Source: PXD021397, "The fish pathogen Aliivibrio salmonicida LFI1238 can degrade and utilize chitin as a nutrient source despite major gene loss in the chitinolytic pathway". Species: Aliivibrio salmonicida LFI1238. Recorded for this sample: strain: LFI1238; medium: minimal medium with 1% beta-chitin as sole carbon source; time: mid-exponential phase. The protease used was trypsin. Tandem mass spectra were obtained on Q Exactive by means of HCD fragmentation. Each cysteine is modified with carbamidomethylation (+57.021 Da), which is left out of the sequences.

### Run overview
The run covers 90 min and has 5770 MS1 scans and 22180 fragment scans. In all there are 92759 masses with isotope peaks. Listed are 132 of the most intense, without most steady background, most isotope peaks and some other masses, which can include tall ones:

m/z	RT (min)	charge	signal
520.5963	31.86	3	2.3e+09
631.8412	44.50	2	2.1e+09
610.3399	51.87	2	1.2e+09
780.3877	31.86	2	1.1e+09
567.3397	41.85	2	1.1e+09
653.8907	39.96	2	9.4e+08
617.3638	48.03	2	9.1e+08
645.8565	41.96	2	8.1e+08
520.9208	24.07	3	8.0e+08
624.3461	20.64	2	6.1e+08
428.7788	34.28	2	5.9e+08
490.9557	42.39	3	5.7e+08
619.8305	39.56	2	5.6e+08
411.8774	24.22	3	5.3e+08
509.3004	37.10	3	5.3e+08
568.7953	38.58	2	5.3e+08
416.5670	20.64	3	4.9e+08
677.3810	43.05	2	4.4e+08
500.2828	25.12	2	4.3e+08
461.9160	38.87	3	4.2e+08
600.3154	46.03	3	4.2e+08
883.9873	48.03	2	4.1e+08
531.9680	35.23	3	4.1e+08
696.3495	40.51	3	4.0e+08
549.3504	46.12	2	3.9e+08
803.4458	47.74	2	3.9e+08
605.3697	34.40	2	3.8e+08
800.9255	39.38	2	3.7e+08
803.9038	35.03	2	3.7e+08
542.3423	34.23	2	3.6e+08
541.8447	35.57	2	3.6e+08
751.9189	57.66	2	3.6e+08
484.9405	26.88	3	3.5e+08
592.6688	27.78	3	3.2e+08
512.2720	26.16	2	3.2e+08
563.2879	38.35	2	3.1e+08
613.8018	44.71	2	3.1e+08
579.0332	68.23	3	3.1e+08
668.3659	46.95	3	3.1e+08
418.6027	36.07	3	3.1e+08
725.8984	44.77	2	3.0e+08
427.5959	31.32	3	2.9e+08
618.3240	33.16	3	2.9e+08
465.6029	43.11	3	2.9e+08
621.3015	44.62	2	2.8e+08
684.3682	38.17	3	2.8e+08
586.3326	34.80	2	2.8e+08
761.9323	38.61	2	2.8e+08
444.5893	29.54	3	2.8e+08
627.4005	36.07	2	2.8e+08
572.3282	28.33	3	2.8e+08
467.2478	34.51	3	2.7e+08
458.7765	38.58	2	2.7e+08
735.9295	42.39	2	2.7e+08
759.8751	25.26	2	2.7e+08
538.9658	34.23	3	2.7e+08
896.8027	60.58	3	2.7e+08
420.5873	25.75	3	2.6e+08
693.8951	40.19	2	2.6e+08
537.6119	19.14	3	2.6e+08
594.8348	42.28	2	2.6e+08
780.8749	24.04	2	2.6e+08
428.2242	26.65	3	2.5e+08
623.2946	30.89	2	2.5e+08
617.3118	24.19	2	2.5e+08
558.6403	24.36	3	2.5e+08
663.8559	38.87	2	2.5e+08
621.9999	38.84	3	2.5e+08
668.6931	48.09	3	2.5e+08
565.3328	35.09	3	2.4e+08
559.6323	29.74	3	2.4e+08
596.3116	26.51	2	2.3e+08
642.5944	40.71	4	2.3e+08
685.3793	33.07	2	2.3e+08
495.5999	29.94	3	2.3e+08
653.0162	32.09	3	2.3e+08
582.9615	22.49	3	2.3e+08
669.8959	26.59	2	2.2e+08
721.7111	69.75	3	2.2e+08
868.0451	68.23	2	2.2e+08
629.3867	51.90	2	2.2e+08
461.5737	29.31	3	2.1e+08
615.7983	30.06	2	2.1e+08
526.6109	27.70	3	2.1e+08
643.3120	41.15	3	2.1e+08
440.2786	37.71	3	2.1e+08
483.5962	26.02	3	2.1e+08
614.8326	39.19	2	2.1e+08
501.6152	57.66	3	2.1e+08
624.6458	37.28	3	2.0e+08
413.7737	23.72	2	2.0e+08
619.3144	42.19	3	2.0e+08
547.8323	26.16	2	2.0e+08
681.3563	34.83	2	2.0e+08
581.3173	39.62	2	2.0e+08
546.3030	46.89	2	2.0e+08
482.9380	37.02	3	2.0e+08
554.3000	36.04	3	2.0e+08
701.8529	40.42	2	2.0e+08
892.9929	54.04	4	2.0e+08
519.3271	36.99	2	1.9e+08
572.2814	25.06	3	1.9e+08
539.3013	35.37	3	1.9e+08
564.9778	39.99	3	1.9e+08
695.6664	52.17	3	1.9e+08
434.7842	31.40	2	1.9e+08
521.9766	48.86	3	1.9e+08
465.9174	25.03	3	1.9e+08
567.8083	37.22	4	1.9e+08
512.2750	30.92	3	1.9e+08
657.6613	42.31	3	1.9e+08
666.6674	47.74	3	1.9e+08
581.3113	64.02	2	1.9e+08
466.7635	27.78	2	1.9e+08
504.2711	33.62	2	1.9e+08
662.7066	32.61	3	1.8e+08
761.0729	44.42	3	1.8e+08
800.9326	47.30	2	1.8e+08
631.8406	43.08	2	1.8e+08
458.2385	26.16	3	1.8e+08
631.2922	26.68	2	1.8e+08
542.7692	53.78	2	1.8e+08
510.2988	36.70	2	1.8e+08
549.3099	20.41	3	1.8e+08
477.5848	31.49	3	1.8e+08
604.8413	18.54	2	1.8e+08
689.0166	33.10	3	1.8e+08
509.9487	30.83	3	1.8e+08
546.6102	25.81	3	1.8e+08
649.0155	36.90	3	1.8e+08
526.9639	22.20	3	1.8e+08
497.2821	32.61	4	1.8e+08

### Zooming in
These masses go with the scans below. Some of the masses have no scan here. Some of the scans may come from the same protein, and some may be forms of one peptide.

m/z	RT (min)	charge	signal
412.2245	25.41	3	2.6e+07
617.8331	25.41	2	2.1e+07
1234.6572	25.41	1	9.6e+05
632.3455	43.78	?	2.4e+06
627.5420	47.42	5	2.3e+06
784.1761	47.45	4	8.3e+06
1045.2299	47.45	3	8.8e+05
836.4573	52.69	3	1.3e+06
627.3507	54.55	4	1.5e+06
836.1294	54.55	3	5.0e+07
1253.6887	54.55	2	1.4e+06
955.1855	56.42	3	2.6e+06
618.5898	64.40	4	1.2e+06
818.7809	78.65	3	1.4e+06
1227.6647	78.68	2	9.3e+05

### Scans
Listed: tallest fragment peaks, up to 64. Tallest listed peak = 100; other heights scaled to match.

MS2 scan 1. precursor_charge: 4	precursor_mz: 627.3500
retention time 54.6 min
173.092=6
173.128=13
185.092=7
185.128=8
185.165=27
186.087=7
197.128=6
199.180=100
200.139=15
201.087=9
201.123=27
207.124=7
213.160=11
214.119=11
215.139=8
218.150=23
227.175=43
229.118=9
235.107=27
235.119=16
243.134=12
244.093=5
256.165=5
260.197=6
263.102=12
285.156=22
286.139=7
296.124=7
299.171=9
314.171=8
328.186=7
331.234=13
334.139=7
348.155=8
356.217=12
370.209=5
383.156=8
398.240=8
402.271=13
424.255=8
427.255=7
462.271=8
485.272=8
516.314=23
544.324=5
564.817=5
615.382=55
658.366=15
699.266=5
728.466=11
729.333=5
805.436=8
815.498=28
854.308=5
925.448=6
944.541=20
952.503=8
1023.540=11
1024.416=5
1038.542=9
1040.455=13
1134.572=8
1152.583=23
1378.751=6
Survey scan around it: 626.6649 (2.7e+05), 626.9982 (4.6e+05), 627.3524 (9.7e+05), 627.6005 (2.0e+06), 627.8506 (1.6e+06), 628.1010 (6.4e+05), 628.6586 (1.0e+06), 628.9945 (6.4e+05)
Fragment assignments:
  218.150 y2
  331.234 y3
  402.271 y4
  516.314 y5
  615.382 y6
  728.466 y7
  815.498 y8
  944.541 y9
  564.817 y11++
  227.175 b2
  356.217 b3
  427.255 b4
  1378.751 b12
  200.139 y2-H2O
  201.123 y2-NH3
  199.180 a2
  173.092 int EA-CO
  185.092 int PS
  185.128 int AI
  185.165 int VL-CO
  186.087 int NA
  197.128 int PV
  201.087 int EA
  207.124 int PH-CO
  213.160 int VL
  214.119 int VN
  215.139 int IE-CO
  235.119 int PH
  243.134 int IE
  256.165 int AIA
  285.156 int VNA
  299.171 int NAI
  314.171 int IEA
  348.155 int EAF
  370.209 int NAIA
  398.240 int LVNA
  424.255 int PVLN
  544.324 int PHPVL
  658.366 int PHPVLN
Proposed sequence: IIEAFFPHPVLNPSESLVNAIAK (near certain, 99%)

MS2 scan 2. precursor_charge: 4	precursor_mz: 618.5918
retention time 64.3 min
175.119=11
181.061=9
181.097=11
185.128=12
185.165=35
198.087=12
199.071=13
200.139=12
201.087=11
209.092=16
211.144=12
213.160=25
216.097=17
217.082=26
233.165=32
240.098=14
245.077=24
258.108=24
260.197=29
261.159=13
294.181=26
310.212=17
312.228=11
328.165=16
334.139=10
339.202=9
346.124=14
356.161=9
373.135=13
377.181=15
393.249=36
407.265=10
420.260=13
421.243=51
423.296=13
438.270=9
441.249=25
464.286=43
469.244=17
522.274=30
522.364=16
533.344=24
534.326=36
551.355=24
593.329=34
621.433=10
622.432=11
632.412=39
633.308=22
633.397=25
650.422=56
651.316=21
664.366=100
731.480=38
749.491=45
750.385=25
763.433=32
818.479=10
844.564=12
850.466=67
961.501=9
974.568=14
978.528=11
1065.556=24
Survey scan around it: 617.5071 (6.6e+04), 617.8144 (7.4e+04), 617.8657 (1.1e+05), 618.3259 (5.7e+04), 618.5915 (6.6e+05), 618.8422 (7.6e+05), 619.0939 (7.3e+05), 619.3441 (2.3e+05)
Fragment assignments:
  260.197 y2
  407.265 y3
  464.286 y4
  593.329 y5
  664.366 y6
  763.433 y7
  850.466 y8
  978.528 y9
  1065.556 y10
  339.202 b3
  438.270 b4
  551.355 b5
  650.422 b6
  749.491 b7
  961.501 y9-NH3
  209.092 b2-NH3
  420.260 b4-H2O
  421.243 b4-NH3
  533.344 b5-H2O
  534.326 b5-NH3
  632.412 b6-H2O
  633.397 b6-NH3
  731.480 b7-H2O
  844.564 b8-H2O
  622.432 a6
  185.128 int LA
  185.165 int LV-CO
  198.087 int QS-H2O
  199.071 int TD-H2O
  201.087 int AE
  211.144 int PL
  213.160 int LV
  216.097 int QS
  217.082 int TD
  233.165 int FL-CO
  240.098 int EQ-H2O
  245.077 int DE
  258.108 int EQ
  261.159 int FL
  310.212 int PLV
  312.228 int VLV
  334.139 int EGF
  346.124 int TDE
  373.135 int DEQ
  423.296 int PLVL
  522.364 int PLVLV
  621.433 int PLVLVV
Proposed sequence: QPLVLVVLATDEQSQSVAEGFLK (near certain, 99%)

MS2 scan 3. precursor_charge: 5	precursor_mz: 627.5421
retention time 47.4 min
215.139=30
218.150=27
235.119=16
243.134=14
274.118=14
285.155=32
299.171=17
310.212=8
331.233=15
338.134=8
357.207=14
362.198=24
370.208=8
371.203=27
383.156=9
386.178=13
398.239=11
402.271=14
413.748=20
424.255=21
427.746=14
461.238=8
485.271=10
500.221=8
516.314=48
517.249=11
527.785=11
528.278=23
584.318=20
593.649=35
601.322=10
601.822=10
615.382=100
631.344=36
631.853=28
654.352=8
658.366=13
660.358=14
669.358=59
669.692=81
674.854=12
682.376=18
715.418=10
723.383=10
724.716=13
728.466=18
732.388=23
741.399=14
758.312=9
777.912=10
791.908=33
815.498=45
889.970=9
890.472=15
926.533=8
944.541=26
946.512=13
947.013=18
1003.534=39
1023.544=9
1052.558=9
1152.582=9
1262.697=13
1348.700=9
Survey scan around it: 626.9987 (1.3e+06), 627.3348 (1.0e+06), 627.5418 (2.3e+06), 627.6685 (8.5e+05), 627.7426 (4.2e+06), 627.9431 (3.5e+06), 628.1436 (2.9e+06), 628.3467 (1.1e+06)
Against scan 1, the neutral mass is about 627.30 Da heavier. Shared peaks include scan 1's y2, y3, y4, y5, y6, y7, y8 and y9.
Fragment assignments:
  218.150 y2
  331.233 y3
  402.271 y4
  516.314 y5
  615.382 y6
  728.466 y7
  815.498 y8
  944.541 y9
  386.178 b3
  500.221 b4
  741.399 b6
  371.203 b6++
  427.746 b7++
  527.785 b9++
  601.322 b10++
  1348.700 b11
  674.854 b11++
  723.383 b12++
  791.908 b13++
  528.278 b13+++
  889.970 b15++
  593.649 b15+++
  946.512 b16++
  631.344 b16+++
  1003.534 b17++
  669.358 b17+++
  926.533 y9-H2O
  362.198 b6-H2O++
  215.139 int IE-CO
  235.119 int PH
  243.134 int IE
  285.155 int VNA
  299.171 int NAI
  310.212 int PVL
  370.208 int NAIA
  398.239 int LVNA
  424.255 int PVLN
  461.238 int IEAF
  658.366 int PHPVLN
  601.822 b10++ isotope
  669.692 b17+++ isotope
  890.472 b15++ isotope
  947.013 b16++ isotope
Proposed sequence: NRDNKIIEAFFPHPVLNPSESLVNAIAK (near certain, 99%)

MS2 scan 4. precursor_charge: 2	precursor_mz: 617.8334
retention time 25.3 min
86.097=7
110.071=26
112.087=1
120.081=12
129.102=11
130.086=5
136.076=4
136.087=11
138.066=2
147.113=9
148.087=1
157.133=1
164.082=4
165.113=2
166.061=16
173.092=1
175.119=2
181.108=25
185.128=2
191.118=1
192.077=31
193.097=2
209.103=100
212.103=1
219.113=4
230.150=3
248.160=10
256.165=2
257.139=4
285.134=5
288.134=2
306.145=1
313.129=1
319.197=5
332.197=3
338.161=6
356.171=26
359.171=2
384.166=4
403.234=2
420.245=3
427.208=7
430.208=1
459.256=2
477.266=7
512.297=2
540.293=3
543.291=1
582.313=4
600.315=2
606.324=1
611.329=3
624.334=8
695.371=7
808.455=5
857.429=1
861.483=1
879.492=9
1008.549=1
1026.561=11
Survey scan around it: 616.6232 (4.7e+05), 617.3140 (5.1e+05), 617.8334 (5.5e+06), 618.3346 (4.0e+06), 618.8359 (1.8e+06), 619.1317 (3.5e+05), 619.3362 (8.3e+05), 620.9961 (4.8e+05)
Fragment assignments:
  147.113 y1
  248.160 y2
  319.197 y3
  420.245 y4
  477.266 y5
  624.334 y6
  695.371 y7
  808.455 y8
  879.492 y9
  1026.561 y10
  582.313 y11++
  209.103 b2
  356.171 b3
  427.208 b4
  540.293 b5
  611.329 b6
  129.102 y1-H2O
  130.086 y1-NH3
  230.150 y2-H2O
  459.256 y5-H2O
  606.324 y6-H2O
  861.483 y9-H2O
  1008.549 y10-H2O
  338.161 b3-H2O
  181.108 a2
  512.297 a5
  157.133 int AL-CO
  173.092 int TA
  185.128 int AL
  191.118 int FA-CO
  219.113 int FA
  256.165 int ALA
  257.139 int HF-CO
  285.134 int HF
  288.134 int FGT-H2O
  306.145 int FGT
  332.197 int FAL
  403.234 int FALA
  86.097 imm(L/I)
  110.071 imm(H)
  120.081 imm(F)
Proposed sequence: AHFALAFGTATK (near certain, 99%)

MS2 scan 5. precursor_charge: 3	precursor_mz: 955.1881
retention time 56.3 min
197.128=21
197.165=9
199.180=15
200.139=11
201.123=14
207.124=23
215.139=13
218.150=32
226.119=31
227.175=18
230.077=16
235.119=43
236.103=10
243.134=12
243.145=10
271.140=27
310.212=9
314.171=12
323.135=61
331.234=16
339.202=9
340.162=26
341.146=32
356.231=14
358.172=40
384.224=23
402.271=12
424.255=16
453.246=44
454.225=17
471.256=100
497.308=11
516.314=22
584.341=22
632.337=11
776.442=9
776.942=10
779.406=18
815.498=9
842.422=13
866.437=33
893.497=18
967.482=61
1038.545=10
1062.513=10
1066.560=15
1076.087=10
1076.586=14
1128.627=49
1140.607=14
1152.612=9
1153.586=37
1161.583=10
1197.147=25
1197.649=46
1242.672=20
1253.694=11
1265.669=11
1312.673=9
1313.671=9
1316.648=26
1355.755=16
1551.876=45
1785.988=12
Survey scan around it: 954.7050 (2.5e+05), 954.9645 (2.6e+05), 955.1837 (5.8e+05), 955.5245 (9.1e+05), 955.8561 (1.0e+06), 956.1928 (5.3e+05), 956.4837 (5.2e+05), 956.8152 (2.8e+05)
Against scan 3, the neutral mass is about 270.13 Da lighter. Recurring here: that scan's y2, y3, y4, y5 and y8. Shifted by that mass: that scan's b6 to 471.256 (b4 here).
Fragment assignments:
  218.150 y2
  331.234 y3
  402.271 y4
  516.314 y5
  815.498 y8
  1128.627 y11
  1242.672 y12
  1355.755 y13
  1551.876 y15
  776.442 y15++
  1785.988 y17
  893.497 y17++
  1076.087 y20++
  1140.607 y21++
  1197.147 y22++
  1253.694 y23++
  230.077 b2
  358.172 b3
  471.256 b4
  584.341 b5
  1312.673 b11
  200.139 y2-H2O
  201.123 y2-NH3
  340.162 b3-H2O
  341.146 b3-NH3
  453.246 b4-H2O
  197.128 int PV
  199.180 int II-CO
  207.124 int PH-CO
  215.139 int IE-CO
  227.175 int II
  235.119 int PH
  243.134 int IE
  243.145 int NK
  310.212 int PVL
  314.171 int IEA
  356.231 int NKI
  424.255 int PVLN
  776.942 y15++ isotope
  1076.586 y20++ isotope
  1197.649 y22++ isotope
  1313.671 b11 isotope
Proposed sequence: DNKIIEAFFPHPVLNPSESLVNAIAK (near certain, 99%)

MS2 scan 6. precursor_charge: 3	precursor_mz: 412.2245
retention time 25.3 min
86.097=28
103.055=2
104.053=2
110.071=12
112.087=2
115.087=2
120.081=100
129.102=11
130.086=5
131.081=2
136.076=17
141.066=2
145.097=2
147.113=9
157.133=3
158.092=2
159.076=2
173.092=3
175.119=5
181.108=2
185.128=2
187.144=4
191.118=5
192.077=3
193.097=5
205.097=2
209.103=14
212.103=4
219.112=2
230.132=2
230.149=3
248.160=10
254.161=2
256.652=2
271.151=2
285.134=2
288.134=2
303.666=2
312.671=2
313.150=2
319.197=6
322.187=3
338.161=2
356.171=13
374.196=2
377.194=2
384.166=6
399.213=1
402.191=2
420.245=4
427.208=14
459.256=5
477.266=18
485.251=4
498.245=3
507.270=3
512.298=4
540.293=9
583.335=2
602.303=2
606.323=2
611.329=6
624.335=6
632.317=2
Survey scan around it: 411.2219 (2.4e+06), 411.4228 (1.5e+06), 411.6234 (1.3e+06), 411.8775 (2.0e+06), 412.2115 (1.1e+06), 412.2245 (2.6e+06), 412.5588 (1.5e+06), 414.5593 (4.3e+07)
The same neutral mass as scan 4, at another charge and at about the same time. Recurring here: that scan's b5, b6, y1, y2, y3, y4, y5 and y6.
Fragment assignments:
  147.113 y1
  248.160 y2
  319.197 y3
  420.245 y4
  477.266 y5
  624.335 y6
  312.671 y6++
  209.103 b2
  356.171 b3
  427.208 b4
  540.293 b5
  611.329 b6
  129.102 y1-H2O
  130.086 y1-NH3
  230.149 y2-H2O
  459.256 y5-H2O
  230.132 y5-H2O++
  606.323 y6-H2O
  303.666 y6-H2O++
  338.161 b3-H2O
  485.251 b10-H2O++
  181.108 a2
  399.213 a4
  512.298 a5
  583.335 a6
  131.081 int GT-CO
  141.066 int GT-H2O
  145.097 int TA-CO
  157.133 int AL-CO
  159.076 int GT
  173.092 int TA
  185.128 int AL
  191.118 int FA-CO
  205.097 int FG
  219.112 int FA
  285.134 int HF
  86.097 imm(L/I)
  110.071 imm(H)
  120.081 imm(F)
Proposed sequence: AHFALAFGTATK (near certain, 99%)

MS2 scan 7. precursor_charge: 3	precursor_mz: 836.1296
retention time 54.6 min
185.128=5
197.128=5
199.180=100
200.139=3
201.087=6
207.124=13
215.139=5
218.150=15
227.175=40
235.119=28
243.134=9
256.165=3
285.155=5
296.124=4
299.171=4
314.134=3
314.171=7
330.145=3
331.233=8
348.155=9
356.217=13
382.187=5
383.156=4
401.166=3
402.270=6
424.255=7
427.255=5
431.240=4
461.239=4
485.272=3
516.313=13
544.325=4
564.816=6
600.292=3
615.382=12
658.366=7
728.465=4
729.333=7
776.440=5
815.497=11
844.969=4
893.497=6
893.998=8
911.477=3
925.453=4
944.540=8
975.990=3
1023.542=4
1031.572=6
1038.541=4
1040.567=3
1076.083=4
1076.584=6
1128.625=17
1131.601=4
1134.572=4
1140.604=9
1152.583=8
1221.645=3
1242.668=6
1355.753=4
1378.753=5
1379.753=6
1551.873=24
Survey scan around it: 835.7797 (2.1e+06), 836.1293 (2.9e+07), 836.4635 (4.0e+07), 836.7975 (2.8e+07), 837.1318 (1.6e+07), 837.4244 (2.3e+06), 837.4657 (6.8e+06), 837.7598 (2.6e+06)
The same neutral mass as scan 1, in a different charge state and at about the same time. Shared peaks include scan 1's y3, y4, y5, y6, y7, y8, y9 and y11++.
Fragment assignments:
  218.150 y2
  331.233 y3
  402.270 y4
  516.313 y5
  615.382 y6
  728.465 y7
  815.497 y8
  944.540 y9
  1031.572 y10
  1128.625 y11
  564.816 y11++
  1242.668 y12
  1355.753 y13
  1551.873 y15
  776.440 y15++
  844.969 y16++
  893.497 y17++
  1040.567 y19++
  1076.083 y20++
  1140.604 y21++
  227.175 b2
  356.217 b3
  427.255 b4
  1378.753 b12
  200.139 y2-H2O
  1131.601 y21-H2O++
  199.180 a2
  185.128 int AI
  197.128 int PV
  201.087 int EA
  207.124 int PH-CO
  215.139 int IE-CO
  235.119 int PH
  243.134 int IE
  256.165 int AIA
  285.155 int VNA
  296.124 int PSE-H2O
  299.171 int NAI
  314.134 int PSE
  314.171 int IEA
  330.145 int EAF-H2O
  348.155 int EAF
  382.187 int FPH
  401.166 int PSES
  424.255 int PVLN
  431.240 int PHPV
  461.239 int IEAF
  544.325 int PHPVL
  658.366 int PHPVLN
  893.998 y17++ isotope
  1076.584 y20++ isotope
  1379.753 b12 isotope
Proposed sequence: IIEAFFPHPVLNPSESLVNAIAK (near certain, 99%)

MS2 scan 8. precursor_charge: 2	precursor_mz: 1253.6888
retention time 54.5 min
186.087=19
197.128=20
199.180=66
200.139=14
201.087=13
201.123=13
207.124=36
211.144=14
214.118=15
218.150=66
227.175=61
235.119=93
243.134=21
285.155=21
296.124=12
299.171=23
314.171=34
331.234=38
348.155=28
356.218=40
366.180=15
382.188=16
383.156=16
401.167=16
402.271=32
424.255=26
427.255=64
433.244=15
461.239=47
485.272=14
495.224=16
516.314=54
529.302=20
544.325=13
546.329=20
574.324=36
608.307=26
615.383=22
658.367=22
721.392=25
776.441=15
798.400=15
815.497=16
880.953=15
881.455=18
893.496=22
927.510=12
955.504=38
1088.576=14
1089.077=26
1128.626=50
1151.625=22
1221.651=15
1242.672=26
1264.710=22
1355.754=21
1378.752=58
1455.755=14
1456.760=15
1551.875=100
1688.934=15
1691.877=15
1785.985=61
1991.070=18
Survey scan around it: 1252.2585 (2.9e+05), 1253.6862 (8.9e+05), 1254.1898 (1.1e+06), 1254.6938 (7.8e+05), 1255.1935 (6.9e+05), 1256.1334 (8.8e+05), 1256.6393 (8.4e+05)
The same neutral mass as scan 7, at another charge and at about the same time. Recurring here: that scan's y6, y8, y11, y12, y13, y15, y15++ and y17++.
Fragment assignments:
  218.150 y2
  331.234 y3
  402.271 y4
  516.314 y5
  615.383 y6
  815.497 y8
  1128.626 y11
  1242.672 y12
  1355.754 y13
  1551.875 y15
  776.441 y15++
  1688.934 y16
  1785.985 y17
  893.496 y17++
  227.175 b2
  356.218 b3
  427.255 b4
  574.324 b5
  721.392 b6
  955.504 b8
  1151.625 b10
  1264.710 b11
  1378.752 b12
  1691.877 b15
  1991.070 b18
  1088.576 b20++
  200.139 y2-H2O
  201.123 y2-NH3
  927.510 y9-NH3
  880.953 b16-H2O++
  881.455 b16-NH3++
  199.180 a2
  546.329 a5
  186.087 int NA
  197.128 int PV
  201.087 int EA
  207.124 int PH-CO
  214.118 int VN
  235.119 int PH
  243.134 int IE
  285.155 int VNA
  299.171 int NAI
  314.171 int IEA
  348.155 int EAF
  366.180 int AFF
  382.188 int FPH
  401.167 int PSES
  424.255 int PVLN
  461.239 int IEAF
  495.224 int EAFF
  544.325 int PHPVL
  658.367 int PHPVLN
  1089.077 b20++ isotope
Proposed sequence: IIEAFFPHPVLNPSESLVNAIAK (near certain, 99%)

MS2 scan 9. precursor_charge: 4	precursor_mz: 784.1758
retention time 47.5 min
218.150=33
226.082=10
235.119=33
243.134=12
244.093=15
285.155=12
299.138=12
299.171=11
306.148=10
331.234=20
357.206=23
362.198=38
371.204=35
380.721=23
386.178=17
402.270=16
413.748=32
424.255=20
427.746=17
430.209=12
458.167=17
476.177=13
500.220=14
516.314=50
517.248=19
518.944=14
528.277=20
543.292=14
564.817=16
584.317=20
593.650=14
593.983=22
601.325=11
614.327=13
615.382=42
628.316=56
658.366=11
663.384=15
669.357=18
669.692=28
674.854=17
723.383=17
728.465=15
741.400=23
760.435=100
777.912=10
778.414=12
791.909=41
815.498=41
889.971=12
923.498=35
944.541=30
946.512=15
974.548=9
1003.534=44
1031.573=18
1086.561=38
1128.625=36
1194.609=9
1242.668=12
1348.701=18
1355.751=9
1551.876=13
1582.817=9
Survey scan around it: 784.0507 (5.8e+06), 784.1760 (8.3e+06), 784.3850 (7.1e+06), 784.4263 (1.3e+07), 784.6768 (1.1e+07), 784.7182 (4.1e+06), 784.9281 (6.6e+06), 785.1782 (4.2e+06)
Same neutral mass as scan 3, in a different charge state and at about the same time. Recurring here: scan 3's y2, y3, y4, y5, y6, y7, y8 and y9.
Fragment assignments:
  218.150 y2
  331.234 y3
  402.270 y4
  516.314 y5
  615.382 y6
  728.465 y7
  815.498 y8
  944.541 y9
  1031.573 y10
  1128.625 y11
  564.817 y11++
  1242.668 y12
  1355.751 y13
  1551.876 y15
  386.178 b3
  500.220 b4
  628.316 b5
  741.400 b6
  371.204 b6++
  427.746 b7++
  601.325 b10++
  1348.701 b11
  674.854 b11++
  723.383 b12++
  1582.817 b13
  791.909 b13++
  528.277 b13+++
  889.971 b15++
  593.650 b15+++
  946.512 b16++
  1003.534 b17++
  669.357 b17+++
  306.148 b5-NH3++
  362.198 b6-H2O++
  1086.561 b19-H2O++
  1194.609 b21-H2O++
  235.119 int PH
  243.134 int IE
  285.155 int VNA
  299.171 int NAI
  424.255 int PVLN
  658.366 int PHPVLN
  593.983 b15+++ isotope
  669.692 b17+++ isotope
Proposed sequence: NRDNKIIEAFFPHPVLNPSESLVNAIAK (near certain, 99%)

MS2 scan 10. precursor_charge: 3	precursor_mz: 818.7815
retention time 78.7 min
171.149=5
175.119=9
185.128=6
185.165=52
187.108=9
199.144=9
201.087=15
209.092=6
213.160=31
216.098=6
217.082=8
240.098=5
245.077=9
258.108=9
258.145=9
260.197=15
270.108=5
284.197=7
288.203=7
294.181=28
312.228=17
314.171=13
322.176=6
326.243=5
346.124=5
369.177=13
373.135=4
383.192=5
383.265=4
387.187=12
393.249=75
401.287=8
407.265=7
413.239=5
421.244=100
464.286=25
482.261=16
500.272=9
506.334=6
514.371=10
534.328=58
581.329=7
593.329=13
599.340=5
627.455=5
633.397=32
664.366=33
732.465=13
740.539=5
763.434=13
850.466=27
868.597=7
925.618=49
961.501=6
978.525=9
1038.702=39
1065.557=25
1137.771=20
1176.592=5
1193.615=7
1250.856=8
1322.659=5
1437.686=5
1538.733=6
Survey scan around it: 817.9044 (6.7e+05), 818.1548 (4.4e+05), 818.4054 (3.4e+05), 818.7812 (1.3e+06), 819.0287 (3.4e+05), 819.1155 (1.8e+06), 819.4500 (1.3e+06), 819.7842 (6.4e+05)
Compared with scan 2, this peptide measures about 17.02 Da lighter. The peaks in common include that scan's y3, y4, y5, y6, y7, y8, y9 and y10. Shifted by that mass: scan 2's b4 to 421.244, b5 to 534.328, b6 to 633.397, b7 to 732.465.
Fragment assignments:
  260.197 y2
  407.265 y3
  464.286 y4
  593.329 y5
  664.366 y6
  763.434 y7
  850.466 y8
  978.525 y9
  1065.557 y10
  1193.615 y11
  1322.659 y12
  1437.686 y13
  1538.733 y14
  209.092 b2
  322.176 b3
  421.244 b4
  534.328 b5
  633.397 b6
  732.465 b7
  961.501 y9-NH3
  1176.592 y11-NH3
  294.181 a3
  393.249 a4
  506.334 a5
  171.149 int VV-CO
  185.128 int LA
  185.165 int LV-CO
  187.108 int SV
  199.144 int VV
  201.087 int AE
  213.160 int LV
  216.098 int QS
  217.082 int TD
  240.098 int EQ-H2O
  245.077 int DE
  258.108 int EQ
  258.145 int SVA
  284.197 int VLA
  312.228 int VLV
  326.243 int LVL
  346.124 int TDE
  373.135 int DEQ
  383.265 int VVLA
  387.187 int SVAE
Proposed sequence: [-17.0265]-QPLVLVVLATDEQSQSVAEGFLK (very likely, 90%)

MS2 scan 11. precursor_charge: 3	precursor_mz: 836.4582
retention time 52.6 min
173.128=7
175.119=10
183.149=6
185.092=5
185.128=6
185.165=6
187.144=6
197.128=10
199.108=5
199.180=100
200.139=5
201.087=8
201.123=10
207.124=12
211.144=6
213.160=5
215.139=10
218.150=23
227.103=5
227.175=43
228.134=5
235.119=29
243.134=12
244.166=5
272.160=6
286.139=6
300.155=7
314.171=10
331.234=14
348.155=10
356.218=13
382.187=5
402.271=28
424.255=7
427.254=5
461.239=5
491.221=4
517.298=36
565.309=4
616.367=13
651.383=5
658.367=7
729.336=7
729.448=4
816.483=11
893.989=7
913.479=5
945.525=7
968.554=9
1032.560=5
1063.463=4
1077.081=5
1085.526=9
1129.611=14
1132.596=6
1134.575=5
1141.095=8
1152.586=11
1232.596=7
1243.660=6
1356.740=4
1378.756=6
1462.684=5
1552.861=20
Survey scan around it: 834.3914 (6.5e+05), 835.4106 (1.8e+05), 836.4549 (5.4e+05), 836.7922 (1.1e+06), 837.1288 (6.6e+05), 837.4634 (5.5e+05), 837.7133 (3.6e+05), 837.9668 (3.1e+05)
Compared with scan 1, the neutral mass is about 0.98 Da heavier. Shared peaks include that scan's b2, b3, b4, b12, y2, y3 and y4. Shifted by that mass: scan 1's y5 to 517.298, y6 to 616.367, y7 to 729.448, y8 to 816.483, y9 to 945.525.
Fragment assignments:
  218.150 y2
  331.234 y3
  402.271 y4
  517.298 y5
  616.367 y6
  729.448 y7
  816.483 y8
  945.525 y9
  1032.560 y10
  1129.611 y11
  565.309 y11++
  1243.660 y12
  1356.740 y13
  1552.861 y15
  893.989 y17++
  1141.095 y21++
  227.175 b2
  356.218 b3
  427.254 b4
  1378.756 b12
  200.139 y2-H2O
  201.123 y2-NH3
  199.180 a2
  185.092 int PS
  185.128 int AI
  185.165 int VL-CO
  197.128 int PV
  201.087 int EA
  207.124 int PH-CO
  213.160 int VL
  215.139 int IE-CO
  228.134 int LN
  235.119 int PH
  243.134 int IE
  286.139 int VN[+0.9840]A
  300.155 int N[+0.9840]AI
  314.171 int IEA
  348.155 int EAF
  382.187 int FPH
  424.255 int PVLN
  461.239 int IEAF
  658.367 int PHPVLN
Proposed sequence: IIEAFFPHPVLNPSESLVN[+0.9840]AIAK (near certain, 99%)

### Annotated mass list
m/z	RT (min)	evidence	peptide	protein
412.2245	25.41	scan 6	AHFALAFGTATK	dapD
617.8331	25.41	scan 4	AHFALAFGTATK	dapD
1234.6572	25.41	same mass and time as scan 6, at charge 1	AHFALAFGTATK	dapD
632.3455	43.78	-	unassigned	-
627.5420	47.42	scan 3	NRDNKIIEAFFPHPVLNPSESLVNAIAK	dapD
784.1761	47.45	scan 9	NRDNKIIEAFFPHPVLNPSESLVNAIAK	dapD
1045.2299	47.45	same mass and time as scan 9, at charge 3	NRDNKIIEAFFPHPVLNPSESLVNAIAK	dapD
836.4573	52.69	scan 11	IIEAFFPHPVLNPSESLVN[+0.9840]AIAK	dapD
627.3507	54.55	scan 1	IIEAFFPHPVLNPSESLVNAIAK	dapD
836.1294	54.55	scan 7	IIEAFFPHPVLNPSESLVNAIAK	dapD
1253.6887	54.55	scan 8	IIEAFFPHPVLNPSESLVNAIAK	dapD
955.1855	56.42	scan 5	DNKIIEAFFPHPVLNPSESLVNAIAK	dapD
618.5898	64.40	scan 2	QPLVLVVLATDEQSQSVAEGFLK	dapD
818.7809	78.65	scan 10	[-17.0265]-QPLVLVVLATDEQSQSVAEGFLK	dapD
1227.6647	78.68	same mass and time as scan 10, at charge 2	[-17.0265]-QPLVLVVLATDEQSQSVAEGFLK	dapD

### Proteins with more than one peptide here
- Scans 1, 2, 3, 4, 5, 6, 7, 8, 9, 10 and 11: 5 peptides of 2,3,4,5-tetrahydropyridine-2,6-dicarboxylate N-succinyltransferase (dapD, B6EGE4). These scans cover residues 9-48 and 93-115 of its 350 residues.